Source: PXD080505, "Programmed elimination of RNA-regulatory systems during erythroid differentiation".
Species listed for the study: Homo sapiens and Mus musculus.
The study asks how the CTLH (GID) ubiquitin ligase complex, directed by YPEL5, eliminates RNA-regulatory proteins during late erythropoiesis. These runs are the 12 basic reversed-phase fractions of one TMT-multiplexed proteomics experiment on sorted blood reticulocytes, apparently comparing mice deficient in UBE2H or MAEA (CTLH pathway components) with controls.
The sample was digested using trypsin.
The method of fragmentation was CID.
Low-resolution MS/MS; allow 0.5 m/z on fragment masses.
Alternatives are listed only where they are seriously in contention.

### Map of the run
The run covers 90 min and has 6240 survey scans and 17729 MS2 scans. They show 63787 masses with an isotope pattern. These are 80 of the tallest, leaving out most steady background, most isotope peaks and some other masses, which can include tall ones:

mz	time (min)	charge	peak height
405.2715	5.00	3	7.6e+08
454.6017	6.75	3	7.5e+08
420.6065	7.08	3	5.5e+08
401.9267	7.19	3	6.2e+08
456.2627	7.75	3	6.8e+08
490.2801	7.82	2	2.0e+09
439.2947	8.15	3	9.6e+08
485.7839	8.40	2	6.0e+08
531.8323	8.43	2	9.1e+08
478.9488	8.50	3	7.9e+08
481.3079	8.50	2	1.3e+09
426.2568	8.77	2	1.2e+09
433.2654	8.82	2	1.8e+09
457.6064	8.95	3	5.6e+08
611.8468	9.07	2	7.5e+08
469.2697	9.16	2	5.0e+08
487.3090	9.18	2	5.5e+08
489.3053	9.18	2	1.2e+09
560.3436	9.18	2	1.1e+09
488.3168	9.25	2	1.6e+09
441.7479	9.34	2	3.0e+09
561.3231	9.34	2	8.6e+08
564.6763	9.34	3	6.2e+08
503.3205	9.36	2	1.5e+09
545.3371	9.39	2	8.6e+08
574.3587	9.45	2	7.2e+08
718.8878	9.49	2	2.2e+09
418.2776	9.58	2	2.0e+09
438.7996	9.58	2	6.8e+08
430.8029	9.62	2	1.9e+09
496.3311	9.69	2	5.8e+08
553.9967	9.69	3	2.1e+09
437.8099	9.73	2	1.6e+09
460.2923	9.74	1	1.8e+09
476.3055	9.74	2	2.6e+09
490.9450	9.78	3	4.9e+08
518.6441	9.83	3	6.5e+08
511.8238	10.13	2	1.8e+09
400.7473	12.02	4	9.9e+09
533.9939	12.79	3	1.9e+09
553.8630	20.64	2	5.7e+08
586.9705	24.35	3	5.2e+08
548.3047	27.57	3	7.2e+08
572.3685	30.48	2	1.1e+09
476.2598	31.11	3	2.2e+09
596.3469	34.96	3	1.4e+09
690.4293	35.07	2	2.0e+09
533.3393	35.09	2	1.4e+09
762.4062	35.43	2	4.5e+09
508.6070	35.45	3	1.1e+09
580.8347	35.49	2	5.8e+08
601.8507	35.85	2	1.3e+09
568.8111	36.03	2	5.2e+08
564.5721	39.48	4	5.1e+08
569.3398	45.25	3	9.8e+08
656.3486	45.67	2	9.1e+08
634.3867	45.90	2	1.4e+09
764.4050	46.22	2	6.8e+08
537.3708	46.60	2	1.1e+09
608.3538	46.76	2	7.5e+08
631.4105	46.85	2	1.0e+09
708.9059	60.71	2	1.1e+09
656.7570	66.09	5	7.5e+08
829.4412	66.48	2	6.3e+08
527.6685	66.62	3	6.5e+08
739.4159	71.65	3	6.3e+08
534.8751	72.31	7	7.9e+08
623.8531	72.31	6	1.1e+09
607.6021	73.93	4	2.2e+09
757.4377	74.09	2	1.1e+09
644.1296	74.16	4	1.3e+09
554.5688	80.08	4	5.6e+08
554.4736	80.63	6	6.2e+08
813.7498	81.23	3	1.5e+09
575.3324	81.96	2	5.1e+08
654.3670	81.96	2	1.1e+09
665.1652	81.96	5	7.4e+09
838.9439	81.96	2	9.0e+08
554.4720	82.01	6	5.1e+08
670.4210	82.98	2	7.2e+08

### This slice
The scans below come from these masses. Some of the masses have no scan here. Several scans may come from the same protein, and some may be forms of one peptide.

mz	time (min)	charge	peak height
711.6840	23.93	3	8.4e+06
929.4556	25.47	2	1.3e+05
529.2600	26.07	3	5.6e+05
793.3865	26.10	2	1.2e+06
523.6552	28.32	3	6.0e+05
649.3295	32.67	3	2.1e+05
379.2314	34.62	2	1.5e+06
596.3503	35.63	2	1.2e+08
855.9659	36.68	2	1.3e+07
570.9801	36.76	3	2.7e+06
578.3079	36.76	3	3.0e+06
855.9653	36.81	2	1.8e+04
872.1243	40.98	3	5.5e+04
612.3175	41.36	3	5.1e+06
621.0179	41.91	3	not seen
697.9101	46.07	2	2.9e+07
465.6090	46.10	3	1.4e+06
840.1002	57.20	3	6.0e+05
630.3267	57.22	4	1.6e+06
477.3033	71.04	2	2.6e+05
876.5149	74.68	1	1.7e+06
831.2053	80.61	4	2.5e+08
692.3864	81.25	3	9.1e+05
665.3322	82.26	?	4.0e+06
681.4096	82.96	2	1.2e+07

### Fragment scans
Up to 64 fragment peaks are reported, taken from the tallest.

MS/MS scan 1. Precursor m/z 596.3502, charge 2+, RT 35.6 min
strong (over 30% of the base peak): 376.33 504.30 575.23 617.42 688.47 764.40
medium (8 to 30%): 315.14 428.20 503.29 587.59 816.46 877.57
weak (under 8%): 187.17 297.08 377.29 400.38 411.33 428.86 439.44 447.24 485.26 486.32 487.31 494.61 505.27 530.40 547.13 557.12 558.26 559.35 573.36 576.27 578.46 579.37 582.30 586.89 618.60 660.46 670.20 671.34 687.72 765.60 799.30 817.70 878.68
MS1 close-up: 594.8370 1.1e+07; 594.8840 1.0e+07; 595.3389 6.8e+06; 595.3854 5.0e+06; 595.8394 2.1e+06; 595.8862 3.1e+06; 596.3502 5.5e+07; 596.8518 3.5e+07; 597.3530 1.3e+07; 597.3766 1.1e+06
Likeliest peptide: DAQLFIQK[TMT6plex]
Confidence in the match: moderate
Could also be: DAQIFIQK[TMT6plex] - very weak
Peak annotations for the leading candidate: 376.33 y1+ | 504.30 y2+ | 617.42 y3+ | 764.40 y4+ | 877.57 y5+ | 503.29 y6++ | 315.14 b3+ | 428.20 b4+ | 575.23 b5+ | 688.47 b6+ | 816.46 b7+ | 487.31 y2-NH3+ | 558.26 b5-NH3+ | 671.34 b6-NH3+ | 799.30 b7-NH3+ | 660.46 a6+ | 587.59 precursor-H2O++ | 377.29 y1+ isotope | 505.27 y2+ isotope | 576.27 b5+ isotope | 618.60 y3+ isotope | 765.60 y4+ isotope | 878.68 y5+ isotope

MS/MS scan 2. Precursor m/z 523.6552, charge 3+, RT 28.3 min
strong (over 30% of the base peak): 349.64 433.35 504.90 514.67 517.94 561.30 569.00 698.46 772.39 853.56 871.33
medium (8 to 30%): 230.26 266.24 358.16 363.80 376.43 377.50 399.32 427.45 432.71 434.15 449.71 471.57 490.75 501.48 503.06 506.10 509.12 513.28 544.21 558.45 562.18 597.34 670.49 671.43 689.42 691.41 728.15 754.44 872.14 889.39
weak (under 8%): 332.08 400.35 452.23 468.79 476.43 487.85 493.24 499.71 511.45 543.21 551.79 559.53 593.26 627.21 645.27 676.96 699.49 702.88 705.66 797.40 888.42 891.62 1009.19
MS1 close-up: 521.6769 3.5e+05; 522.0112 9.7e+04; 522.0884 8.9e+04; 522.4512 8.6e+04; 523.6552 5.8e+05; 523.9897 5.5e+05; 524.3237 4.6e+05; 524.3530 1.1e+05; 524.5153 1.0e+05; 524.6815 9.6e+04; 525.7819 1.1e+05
Likeliest peptide: [TMT6plex]-SALGITVHQGK[TMT6plex]
Confidence in the match: very strong
Peak annotations: 376.43 y1+ | 433.35 y2+ | 561.30 y3+ | 698.46 y4+ | 349.64 y4++ | 797.40 y5+ | 399.32 y5++ | 449.71 y6++ | 627.21 y10++ | 501.48 b3+ | 558.45 b4+ | 671.43 b5+ | 772.39 b6+ | 871.33 b7+ | 504.90 b8++ | 569.00 b9++ | 597.34 b10++ | 754.44 b6-H2O+ | 427.45 b7-H2O++ | 517.94 precursor-H2O+++ | 434.15 y2+ isotope | 559.53 b4+ isotope | 562.18 y3+ isotope | 699.49 y4+ isotope | 872.14 b7+ isotope

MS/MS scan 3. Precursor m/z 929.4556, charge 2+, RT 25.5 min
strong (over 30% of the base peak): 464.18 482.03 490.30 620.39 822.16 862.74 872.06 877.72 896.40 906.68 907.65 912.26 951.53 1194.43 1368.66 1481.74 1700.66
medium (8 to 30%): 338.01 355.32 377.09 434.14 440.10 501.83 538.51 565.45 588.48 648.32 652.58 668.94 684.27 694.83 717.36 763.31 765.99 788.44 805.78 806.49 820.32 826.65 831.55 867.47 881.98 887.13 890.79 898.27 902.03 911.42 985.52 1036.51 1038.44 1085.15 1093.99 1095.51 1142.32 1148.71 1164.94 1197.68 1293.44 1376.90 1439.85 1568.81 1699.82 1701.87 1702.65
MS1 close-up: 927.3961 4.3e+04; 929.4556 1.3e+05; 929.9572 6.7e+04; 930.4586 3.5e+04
Likeliest peptide: [TMT6plex]-FSTVTGESGSADTVRD
Confidence in the match: very strong
Peak annotations: 490.30 y4+ | 763.31 y7+ | 820.32 y8+ | 907.65 y9+ | 1036.51 y10+ | 1194.43 y12+ | 1293.44 y13+ | 1481.74 y15+ | 377.09 b1+ | 464.18 b2+ | 565.45 b3+ | 951.53 b7+ | 1038.44 b8+ | 1095.51 b9+ | 1368.66 b12+ | 1568.81 b14+

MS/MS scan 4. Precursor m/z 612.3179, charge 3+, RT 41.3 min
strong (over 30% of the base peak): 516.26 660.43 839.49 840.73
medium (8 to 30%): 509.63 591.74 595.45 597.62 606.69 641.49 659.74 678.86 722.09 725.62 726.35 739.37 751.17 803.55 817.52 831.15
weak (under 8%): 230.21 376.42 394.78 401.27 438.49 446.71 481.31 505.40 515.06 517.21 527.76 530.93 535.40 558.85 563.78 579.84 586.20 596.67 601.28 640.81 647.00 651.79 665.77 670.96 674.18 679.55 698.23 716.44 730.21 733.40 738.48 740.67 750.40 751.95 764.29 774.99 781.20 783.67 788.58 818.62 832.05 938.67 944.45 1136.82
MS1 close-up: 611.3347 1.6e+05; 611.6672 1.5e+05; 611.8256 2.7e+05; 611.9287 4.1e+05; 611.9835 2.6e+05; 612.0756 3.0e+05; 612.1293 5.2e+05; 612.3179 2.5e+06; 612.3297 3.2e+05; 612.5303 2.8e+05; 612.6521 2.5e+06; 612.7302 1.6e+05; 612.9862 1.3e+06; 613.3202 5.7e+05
Likeliest peptide: [TMT6plex]-GNDMQVGTYIEK[TMT6plex], carrying a sodium ion in place of a proton (+21.982 Da) at an undetermined site
Confidence in the match: strong
Peak annotations: 376.42 y1+ | 803.55 y4+ | 481.31 y6++ | 530.93 y7++ | 660.43 y9++ | 774.99 y11++ | 401.27 b2+ | 516.26 b3+ | 606.69 precursor-H2O+++ | 517.21 b3+ isotope

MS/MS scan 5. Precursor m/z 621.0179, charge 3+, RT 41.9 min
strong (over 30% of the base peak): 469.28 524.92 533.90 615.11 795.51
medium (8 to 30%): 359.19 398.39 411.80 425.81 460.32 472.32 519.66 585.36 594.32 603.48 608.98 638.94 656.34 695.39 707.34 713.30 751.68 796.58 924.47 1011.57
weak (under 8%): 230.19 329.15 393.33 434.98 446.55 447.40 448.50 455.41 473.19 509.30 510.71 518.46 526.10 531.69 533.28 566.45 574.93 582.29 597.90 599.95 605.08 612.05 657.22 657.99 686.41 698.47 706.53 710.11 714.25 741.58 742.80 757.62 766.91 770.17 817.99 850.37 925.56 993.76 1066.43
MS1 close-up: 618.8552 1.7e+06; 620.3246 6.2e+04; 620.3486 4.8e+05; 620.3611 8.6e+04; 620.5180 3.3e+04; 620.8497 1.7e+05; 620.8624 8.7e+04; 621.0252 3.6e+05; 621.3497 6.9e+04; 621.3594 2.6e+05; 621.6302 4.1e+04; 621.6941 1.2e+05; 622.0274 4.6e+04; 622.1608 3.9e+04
Likeliest peptide: [TMT6plex]-VPTEGHSEPILLPSR
Confidence in the match: very strong
Peak annotations: 359.19 y3+ | 472.32 y4+ | 585.36 y5+ | 698.47 y6+ | 795.51 y7+ | 398.39 y7++ | 924.47 y8+ | 1011.57 y9+ | 574.93 y10++ | 603.48 y11++ | 766.91 y14++ | 329.15 b1+ | 656.34 b4+ | 713.30 b5+ | 850.37 b6+ | 425.81 b6++ | 469.28 b7++ | 1066.43 b8+ | 533.90 b8++ | 582.29 b9++ | 638.94 b10++ | 594.32 y11-H2O++ | 509.30 b3-H2O+ | 460.32 b7-H2O++ | 524.92 b8-H2O++ | 695.39 b11++ or b5-H2O+ | 615.11 precursor-H2O+++ | 473.19 y4+ isotope | 657.22 b4+ isotope | 714.25 b5+ isotope | 796.58 y7+ isotope | 925.56 y8+ isotope

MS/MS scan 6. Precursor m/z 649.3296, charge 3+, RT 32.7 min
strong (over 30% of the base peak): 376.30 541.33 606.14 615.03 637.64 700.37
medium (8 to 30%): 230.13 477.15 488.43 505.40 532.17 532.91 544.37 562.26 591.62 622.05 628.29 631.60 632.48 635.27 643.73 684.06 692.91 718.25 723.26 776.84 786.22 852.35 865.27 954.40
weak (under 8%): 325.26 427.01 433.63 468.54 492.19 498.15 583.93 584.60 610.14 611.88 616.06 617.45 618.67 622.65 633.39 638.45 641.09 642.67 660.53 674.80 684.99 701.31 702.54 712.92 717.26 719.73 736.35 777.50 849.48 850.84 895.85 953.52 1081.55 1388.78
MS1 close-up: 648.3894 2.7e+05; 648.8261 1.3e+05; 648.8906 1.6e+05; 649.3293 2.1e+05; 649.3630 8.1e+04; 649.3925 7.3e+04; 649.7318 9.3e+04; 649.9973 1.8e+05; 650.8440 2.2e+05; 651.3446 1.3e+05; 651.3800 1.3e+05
Likeliest peptide: no reliable match

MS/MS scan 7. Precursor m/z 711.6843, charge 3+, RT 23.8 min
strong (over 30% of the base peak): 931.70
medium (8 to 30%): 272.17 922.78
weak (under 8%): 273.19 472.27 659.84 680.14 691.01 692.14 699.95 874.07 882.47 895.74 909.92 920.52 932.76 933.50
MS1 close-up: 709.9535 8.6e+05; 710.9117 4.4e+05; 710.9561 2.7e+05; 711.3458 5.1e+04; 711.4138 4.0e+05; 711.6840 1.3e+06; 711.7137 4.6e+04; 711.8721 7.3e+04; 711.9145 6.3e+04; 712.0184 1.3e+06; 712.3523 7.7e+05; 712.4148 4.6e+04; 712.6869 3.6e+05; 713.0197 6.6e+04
Likeliest peptide: [TMT6plex]-FSTVTGESGSADTVRDPR + a sodium ion in place of a proton (+21.982 Da) (site open)
Confidence in the match: weak
Peak annotations: 272.17 y2+ | 874.07 b15++ | 931.70 b16++ | 922.78 b16-H2O++

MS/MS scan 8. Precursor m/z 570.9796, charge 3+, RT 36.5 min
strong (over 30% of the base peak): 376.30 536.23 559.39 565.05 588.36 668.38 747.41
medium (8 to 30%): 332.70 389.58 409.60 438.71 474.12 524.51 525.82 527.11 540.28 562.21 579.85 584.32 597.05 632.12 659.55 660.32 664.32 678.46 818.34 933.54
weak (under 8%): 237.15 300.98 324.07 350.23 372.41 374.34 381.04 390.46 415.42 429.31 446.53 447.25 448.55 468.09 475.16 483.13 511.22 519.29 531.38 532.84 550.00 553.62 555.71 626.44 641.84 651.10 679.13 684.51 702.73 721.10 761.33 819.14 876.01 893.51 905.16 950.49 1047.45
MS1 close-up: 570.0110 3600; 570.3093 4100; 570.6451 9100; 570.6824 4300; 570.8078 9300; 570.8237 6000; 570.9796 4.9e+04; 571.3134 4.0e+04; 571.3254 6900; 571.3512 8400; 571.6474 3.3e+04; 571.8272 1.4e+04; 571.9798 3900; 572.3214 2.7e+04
Likeliest peptide: [TMT6plex]-ALLGYADNQC[Carbamidomethyl]K[TMT6plex]
Confidence in the match: very strong
Peak annotations: 376.30 y1+ | 536.23 y2+ | 664.32 y3+ | 332.70 y3++ | 389.58 y4++ | 893.51 y5+ | 447.25 y5++ | 584.32 b4+ | 747.41 b5+ | 374.34 b5++ | 818.34 b6+ | 409.60 b6++ | 933.54 b7+ | 1047.45 b8+ | 524.51 b8++ | 588.36 b9++ | 668.38 b10++ | 761.33 y4-NH3+ | 659.55 b10-H2O++ | 438.71 y5-NH3++ or y5-H2O++ | 565.05 precursor-H2O+++

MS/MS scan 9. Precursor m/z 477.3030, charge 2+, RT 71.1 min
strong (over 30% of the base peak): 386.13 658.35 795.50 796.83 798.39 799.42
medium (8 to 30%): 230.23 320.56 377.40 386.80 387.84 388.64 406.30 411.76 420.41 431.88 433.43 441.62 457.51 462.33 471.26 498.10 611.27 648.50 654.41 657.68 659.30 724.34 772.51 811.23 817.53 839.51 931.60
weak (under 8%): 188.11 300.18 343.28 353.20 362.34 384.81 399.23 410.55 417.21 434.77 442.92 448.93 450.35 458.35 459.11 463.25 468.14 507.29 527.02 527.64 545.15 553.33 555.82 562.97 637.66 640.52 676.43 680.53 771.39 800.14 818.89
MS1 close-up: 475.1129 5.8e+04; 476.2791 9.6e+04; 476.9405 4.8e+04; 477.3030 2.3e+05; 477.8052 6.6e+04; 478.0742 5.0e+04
Likeliest peptide: not identified

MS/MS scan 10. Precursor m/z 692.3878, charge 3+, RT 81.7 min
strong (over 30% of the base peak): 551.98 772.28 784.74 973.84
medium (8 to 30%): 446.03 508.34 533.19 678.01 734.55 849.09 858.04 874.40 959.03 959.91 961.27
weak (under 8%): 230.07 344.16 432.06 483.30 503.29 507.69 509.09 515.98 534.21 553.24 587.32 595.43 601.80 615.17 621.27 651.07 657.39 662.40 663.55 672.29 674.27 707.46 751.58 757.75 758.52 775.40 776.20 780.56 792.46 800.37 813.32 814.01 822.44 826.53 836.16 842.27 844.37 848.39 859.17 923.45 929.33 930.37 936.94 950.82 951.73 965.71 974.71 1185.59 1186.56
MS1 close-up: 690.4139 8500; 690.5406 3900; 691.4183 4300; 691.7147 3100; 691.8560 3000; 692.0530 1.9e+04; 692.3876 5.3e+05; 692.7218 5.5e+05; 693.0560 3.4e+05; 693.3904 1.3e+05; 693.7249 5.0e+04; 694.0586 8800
Likeliest peptide: [TMT6plex]-YDLLRPDVVLETAWR
Confidence in the match: very strong
Peak annotations: 432.06 y3+ | 533.19 y4+ | 775.40 y6+ | 874.40 y7+ | 973.84 y8+ | 1185.59 y10+ | 784.74 y13++ | 508.34 b2+ | 621.27 b3+ | 734.55 b4+ | 446.03 b5++ | 551.98 b7++ | 651.07 b9++ | 707.46 b10++ | 772.28 b11++ | 822.44 b12++ | 858.04 b13++ | 344.16 y2-NH3+ | 849.09 b13-H2O++ | 534.21 y4+ isotope | 974.71 y8+ isotope

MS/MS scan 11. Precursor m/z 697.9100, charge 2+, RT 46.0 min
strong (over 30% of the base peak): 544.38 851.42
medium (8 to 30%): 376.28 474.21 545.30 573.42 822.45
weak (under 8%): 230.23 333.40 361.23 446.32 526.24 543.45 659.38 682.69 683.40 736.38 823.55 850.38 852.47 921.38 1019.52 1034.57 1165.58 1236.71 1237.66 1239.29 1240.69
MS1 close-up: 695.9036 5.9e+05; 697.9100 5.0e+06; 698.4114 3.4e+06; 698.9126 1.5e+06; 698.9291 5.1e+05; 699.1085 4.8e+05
Likeliest peptide: [TMT6plex]-MLVYDPAK[TMT6plex]
Confidence in the match: very strong
Peak annotations: 376.28 y1+ | 544.38 y3+ | 659.38 y4+ | 822.45 y5+ | 921.38 y6+ | 1034.57 y7+ | 361.23 b1+ | 474.21 b2+ | 573.42 b3+ | 736.38 b4+ | 851.42 b5+ | 1019.52 b7+ | 446.32 a2+ | 823.55 y5+ isotope | 852.47 b5+ isotope

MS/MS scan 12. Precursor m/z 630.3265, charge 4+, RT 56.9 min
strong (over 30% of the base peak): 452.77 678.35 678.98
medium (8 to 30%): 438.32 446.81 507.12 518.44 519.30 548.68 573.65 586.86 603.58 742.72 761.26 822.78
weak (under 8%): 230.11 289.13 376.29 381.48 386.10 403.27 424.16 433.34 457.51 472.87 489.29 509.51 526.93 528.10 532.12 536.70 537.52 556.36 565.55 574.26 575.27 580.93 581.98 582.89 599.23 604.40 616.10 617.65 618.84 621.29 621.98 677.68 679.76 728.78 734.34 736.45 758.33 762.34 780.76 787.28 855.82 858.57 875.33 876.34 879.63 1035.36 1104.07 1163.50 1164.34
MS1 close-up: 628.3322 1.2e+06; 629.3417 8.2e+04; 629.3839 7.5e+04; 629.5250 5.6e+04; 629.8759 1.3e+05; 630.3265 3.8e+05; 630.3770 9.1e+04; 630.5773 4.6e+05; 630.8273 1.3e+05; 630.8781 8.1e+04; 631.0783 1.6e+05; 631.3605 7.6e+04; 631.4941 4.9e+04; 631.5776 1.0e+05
Likeliest peptide: [TMT6plex]-C[Carbamidomethyl]ELENC[Carbamidomethyl]QPFVVETLHGK[TMT6plex]
Confidence in the match: very strong
Peak annotations: 376.29 y1+ | 507.12 y7++ | 556.36 y8++ | 678.35 y10++ | 452.77 y10+++ | 742.72 y11++ | 822.78 y12++ | 548.68 y12+++ | 879.63 y13++ | 586.86 y13+++ | 761.26 b4+ | 875.33 b5+ | 438.32 b5++ | 1035.36 b6+ | 518.44 b6++ | 1163.50 b7+ | 446.81 y10-H2O+++ | 762.34 b4+ isotope | 876.34 b5+ isotope | 1164.34 b7+ isotope

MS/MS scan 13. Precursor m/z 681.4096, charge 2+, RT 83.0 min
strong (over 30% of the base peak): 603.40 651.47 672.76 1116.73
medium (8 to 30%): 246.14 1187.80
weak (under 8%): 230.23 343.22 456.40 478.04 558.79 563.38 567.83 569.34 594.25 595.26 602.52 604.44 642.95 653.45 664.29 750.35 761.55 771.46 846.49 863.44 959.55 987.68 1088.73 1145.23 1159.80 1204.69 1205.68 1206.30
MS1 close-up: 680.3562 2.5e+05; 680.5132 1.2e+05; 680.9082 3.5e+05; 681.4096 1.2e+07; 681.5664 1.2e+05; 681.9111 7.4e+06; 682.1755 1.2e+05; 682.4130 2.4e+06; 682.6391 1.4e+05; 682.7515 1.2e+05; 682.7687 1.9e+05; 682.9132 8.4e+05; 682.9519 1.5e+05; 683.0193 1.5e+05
Likeliest peptide: [TMT6plex]-LLLPWLEAR and a sodium ion in place of a proton (+21.982 Da), position not fixed by the fragments
Confidence in the match: moderate
Peak annotations: 246.14 y2+ | 456.40 b2+ | 1116.73 b7+ | 1187.80 b8+ | 1088.73 a7+ | 672.76 precursor-H2O++

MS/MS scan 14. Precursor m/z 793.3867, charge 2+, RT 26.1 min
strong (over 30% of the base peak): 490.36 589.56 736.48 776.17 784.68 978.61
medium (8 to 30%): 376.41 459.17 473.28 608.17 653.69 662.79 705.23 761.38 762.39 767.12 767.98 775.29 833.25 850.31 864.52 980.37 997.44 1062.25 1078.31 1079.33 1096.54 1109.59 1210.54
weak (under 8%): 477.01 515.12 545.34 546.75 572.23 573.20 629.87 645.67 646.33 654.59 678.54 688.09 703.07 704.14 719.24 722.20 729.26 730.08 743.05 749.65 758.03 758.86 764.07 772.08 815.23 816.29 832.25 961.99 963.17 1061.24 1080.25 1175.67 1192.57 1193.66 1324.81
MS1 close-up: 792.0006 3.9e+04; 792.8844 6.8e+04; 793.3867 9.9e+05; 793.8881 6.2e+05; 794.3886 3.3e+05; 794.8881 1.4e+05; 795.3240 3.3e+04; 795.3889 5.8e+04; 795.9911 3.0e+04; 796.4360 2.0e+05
Likeliest peptide: TC[Carbamidomethyl]NTMNQFVNK[TMT6plex]
Confidence in the match: very strong
Peak annotations: 376.41 y1+ | 490.36 y2+ | 589.56 y3+ | 736.48 y4+ | 864.52 y5+ | 978.61 y6+ | 1109.59 y7+ | 1324.81 y9+ | 662.79 y9++ | 743.05 y10++ | 608.17 b5+ | 722.20 b6+ | 850.31 b7+ | 997.44 b8+ | 1096.54 b9+ | 1210.54 b10+ | 473.28 y2-NH3+ | 459.17 b4-H2O+ | 705.23 b6-NH3+ | 832.25 b7-H2O+ | 833.25 b7-NH3+ | 980.37 b8-NH3+ | 1192.57 b10-H2O+ | 784.68 precursor-H2O++

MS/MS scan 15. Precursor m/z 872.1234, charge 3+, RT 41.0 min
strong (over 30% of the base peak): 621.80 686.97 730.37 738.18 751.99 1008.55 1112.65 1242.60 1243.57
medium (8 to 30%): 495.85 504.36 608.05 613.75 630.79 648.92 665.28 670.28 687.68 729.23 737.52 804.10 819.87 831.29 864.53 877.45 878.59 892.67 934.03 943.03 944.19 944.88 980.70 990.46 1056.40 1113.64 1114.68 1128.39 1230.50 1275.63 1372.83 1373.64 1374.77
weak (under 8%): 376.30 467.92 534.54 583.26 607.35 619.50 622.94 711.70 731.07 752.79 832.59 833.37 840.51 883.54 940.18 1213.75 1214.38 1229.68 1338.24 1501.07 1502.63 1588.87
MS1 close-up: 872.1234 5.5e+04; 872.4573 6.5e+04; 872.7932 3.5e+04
Likeliest peptide: [TMT6plex]-ESTATGTMPHPYPALTPEQK[TMT6plex]
Confidence in the match: very strong
Peak annotations: 376.30 y1+ | 504.36 y2+ | 730.37 y4+ | 831.29 y5+ | 1112.65 y8+ | 1275.63 y9+ | 1372.83 y10+ | 686.97 y10++ | 804.10 y12++ | 1128.39 y19++ | 877.45 b7+ | 1008.55 b8+ | 1242.60 b10+ | 621.80 b10++ | 670.28 b11++ | 1502.63 b12+ | 751.99 b12++ | 892.67 b15++ | 943.03 b16++ | 1056.40 b18++ | 1588.87 y12-H2O+ | 883.54 b15-H2O++ | 934.03 b16-H2O++ | 1113.64 y8+ isotope | 1373.64 y10+ isotope

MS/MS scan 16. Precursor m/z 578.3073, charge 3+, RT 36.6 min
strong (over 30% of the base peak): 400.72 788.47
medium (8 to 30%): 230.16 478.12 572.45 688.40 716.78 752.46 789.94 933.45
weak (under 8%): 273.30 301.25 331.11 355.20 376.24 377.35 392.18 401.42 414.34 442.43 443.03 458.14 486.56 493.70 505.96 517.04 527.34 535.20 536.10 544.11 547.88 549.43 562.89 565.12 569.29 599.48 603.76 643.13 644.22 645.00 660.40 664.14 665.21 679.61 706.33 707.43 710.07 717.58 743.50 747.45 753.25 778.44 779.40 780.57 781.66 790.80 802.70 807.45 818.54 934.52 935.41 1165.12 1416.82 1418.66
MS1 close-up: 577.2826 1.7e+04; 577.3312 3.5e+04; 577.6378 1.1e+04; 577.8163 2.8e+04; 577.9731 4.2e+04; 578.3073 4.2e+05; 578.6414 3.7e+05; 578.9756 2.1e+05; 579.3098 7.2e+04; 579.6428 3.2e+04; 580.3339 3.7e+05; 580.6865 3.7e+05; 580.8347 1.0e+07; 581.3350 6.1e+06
Likeliest peptide: [TMT6plex]-ALLGYADNQC[Carbamidomethyl]K[TMT6plex] with a sodium ion in place of a proton (+21.982 Da) (unlocalised)
Confidence in the match: weak
Peak annotations: 376.24 y1+ | 778.44 y4+ | 458.14 y5++ | 493.70 y6++ | 603.76 y8++ | 660.40 y9++ | 716.78 y10++ | 301.25 b1+ | 414.34 b2+ | 527.34 b3+ | 747.45 b5+ | 818.54 b6+ | 478.12 b7++ | 535.20 b8++ | 400.72 b6-H2O++ | 572.45 precursor-H2O+++ | 377.35 y1+ isotope | 779.40 y4+ isotope

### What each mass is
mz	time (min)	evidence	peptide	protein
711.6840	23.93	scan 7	[TMT6plex]-FSTVTGESGSADTVRDPR with a sodium ion in place of a proton (+21.982 Da); the site is not settled (only a guess)	Cat, if the peptide is right
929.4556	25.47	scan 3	[TMT6plex]-FSTVTGESGSADTVRD	Cat
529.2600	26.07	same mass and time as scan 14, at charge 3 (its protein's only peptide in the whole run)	TC[Carbamidomethyl]NTMNQFVNK[TMT6plex]	Cops6 (rests on one peptide)
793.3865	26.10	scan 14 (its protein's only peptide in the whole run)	TC[Carbamidomethyl]NTMNQFVNK[TMT6plex]	Cops6 (rests on one peptide)
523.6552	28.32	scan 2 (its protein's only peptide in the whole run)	[TMT6plex]-SALGITVHQGK[TMT6plex]	Keap1 (rests on one peptide)
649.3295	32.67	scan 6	unknown	-
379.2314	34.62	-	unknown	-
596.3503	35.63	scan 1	DAQLFIQK[TMT6plex] (I or L uncertain)	Cat
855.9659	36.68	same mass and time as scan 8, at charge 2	[TMT6plex]-ALLGYADNQC[Carbamidomethyl]K[TMT6plex]	Glod4
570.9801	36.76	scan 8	[TMT6plex]-ALLGYADNQC[Carbamidomethyl]K[TMT6plex]	Glod4
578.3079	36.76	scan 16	[TMT6plex]-ALLGYADNQC[Carbamidomethyl]K[TMT6plex] and a sodium ion in place of a proton (+21.982 Da), position not fixed by the fragments (only a guess)	Glod4, if the peptide is right
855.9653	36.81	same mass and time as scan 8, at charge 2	[TMT6plex]-ALLGYADNQC[Carbamidomethyl]K[TMT6plex]	Glod4
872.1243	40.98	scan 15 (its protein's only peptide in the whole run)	[TMT6plex]-ESTATGTMPHPYPALTPEQK[TMT6plex]	Aldoa (rests on one peptide)
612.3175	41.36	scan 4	[TMT6plex]-GNDMQVGTYIEK[TMT6plex] + a sodium ion in place of a proton (+21.982 Da) (site open)	Ndufs1
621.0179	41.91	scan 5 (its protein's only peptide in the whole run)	[TMT6plex]-VPTEGHSEPILLPSR	Foxo4 (rests on one peptide)
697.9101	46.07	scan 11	[TMT6plex]-MLVYDPAK[TMT6plex]	Cdk1
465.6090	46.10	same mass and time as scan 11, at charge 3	[TMT6plex]-MLVYDPAK[TMT6plex]	Cdk1
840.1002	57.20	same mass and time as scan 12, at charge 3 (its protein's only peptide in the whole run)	[TMT6plex]-C[Carbamidomethyl]ELENC[Carbamidomethyl]QPFVVETLHGK[TMT6plex]	Ppat (rests on one peptide)
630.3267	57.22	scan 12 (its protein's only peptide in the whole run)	[TMT6plex]-C[Carbamidomethyl]ELENC[Carbamidomethyl]QPFVVETLHGK[TMT6plex]	Ppat (rests on one peptide)
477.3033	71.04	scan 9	unknown	-
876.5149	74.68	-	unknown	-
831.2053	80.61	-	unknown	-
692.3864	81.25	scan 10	[TMT6plex]-YDLLRPDVVLETAWR	Cltc
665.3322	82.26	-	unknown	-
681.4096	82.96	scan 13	[TMT6plex]-LLLPWLEAR plus a sodium ion in place of a proton (+21.982 Da), site not determined (uncertain)	Cltc, if the peptide is right

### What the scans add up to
- Scans 1 and 3: 2 peptides of Catalase (Cat, P24270). These scans cover residues 113-128 and 469-476 of its 527 residues. Scan 7 may belong here too.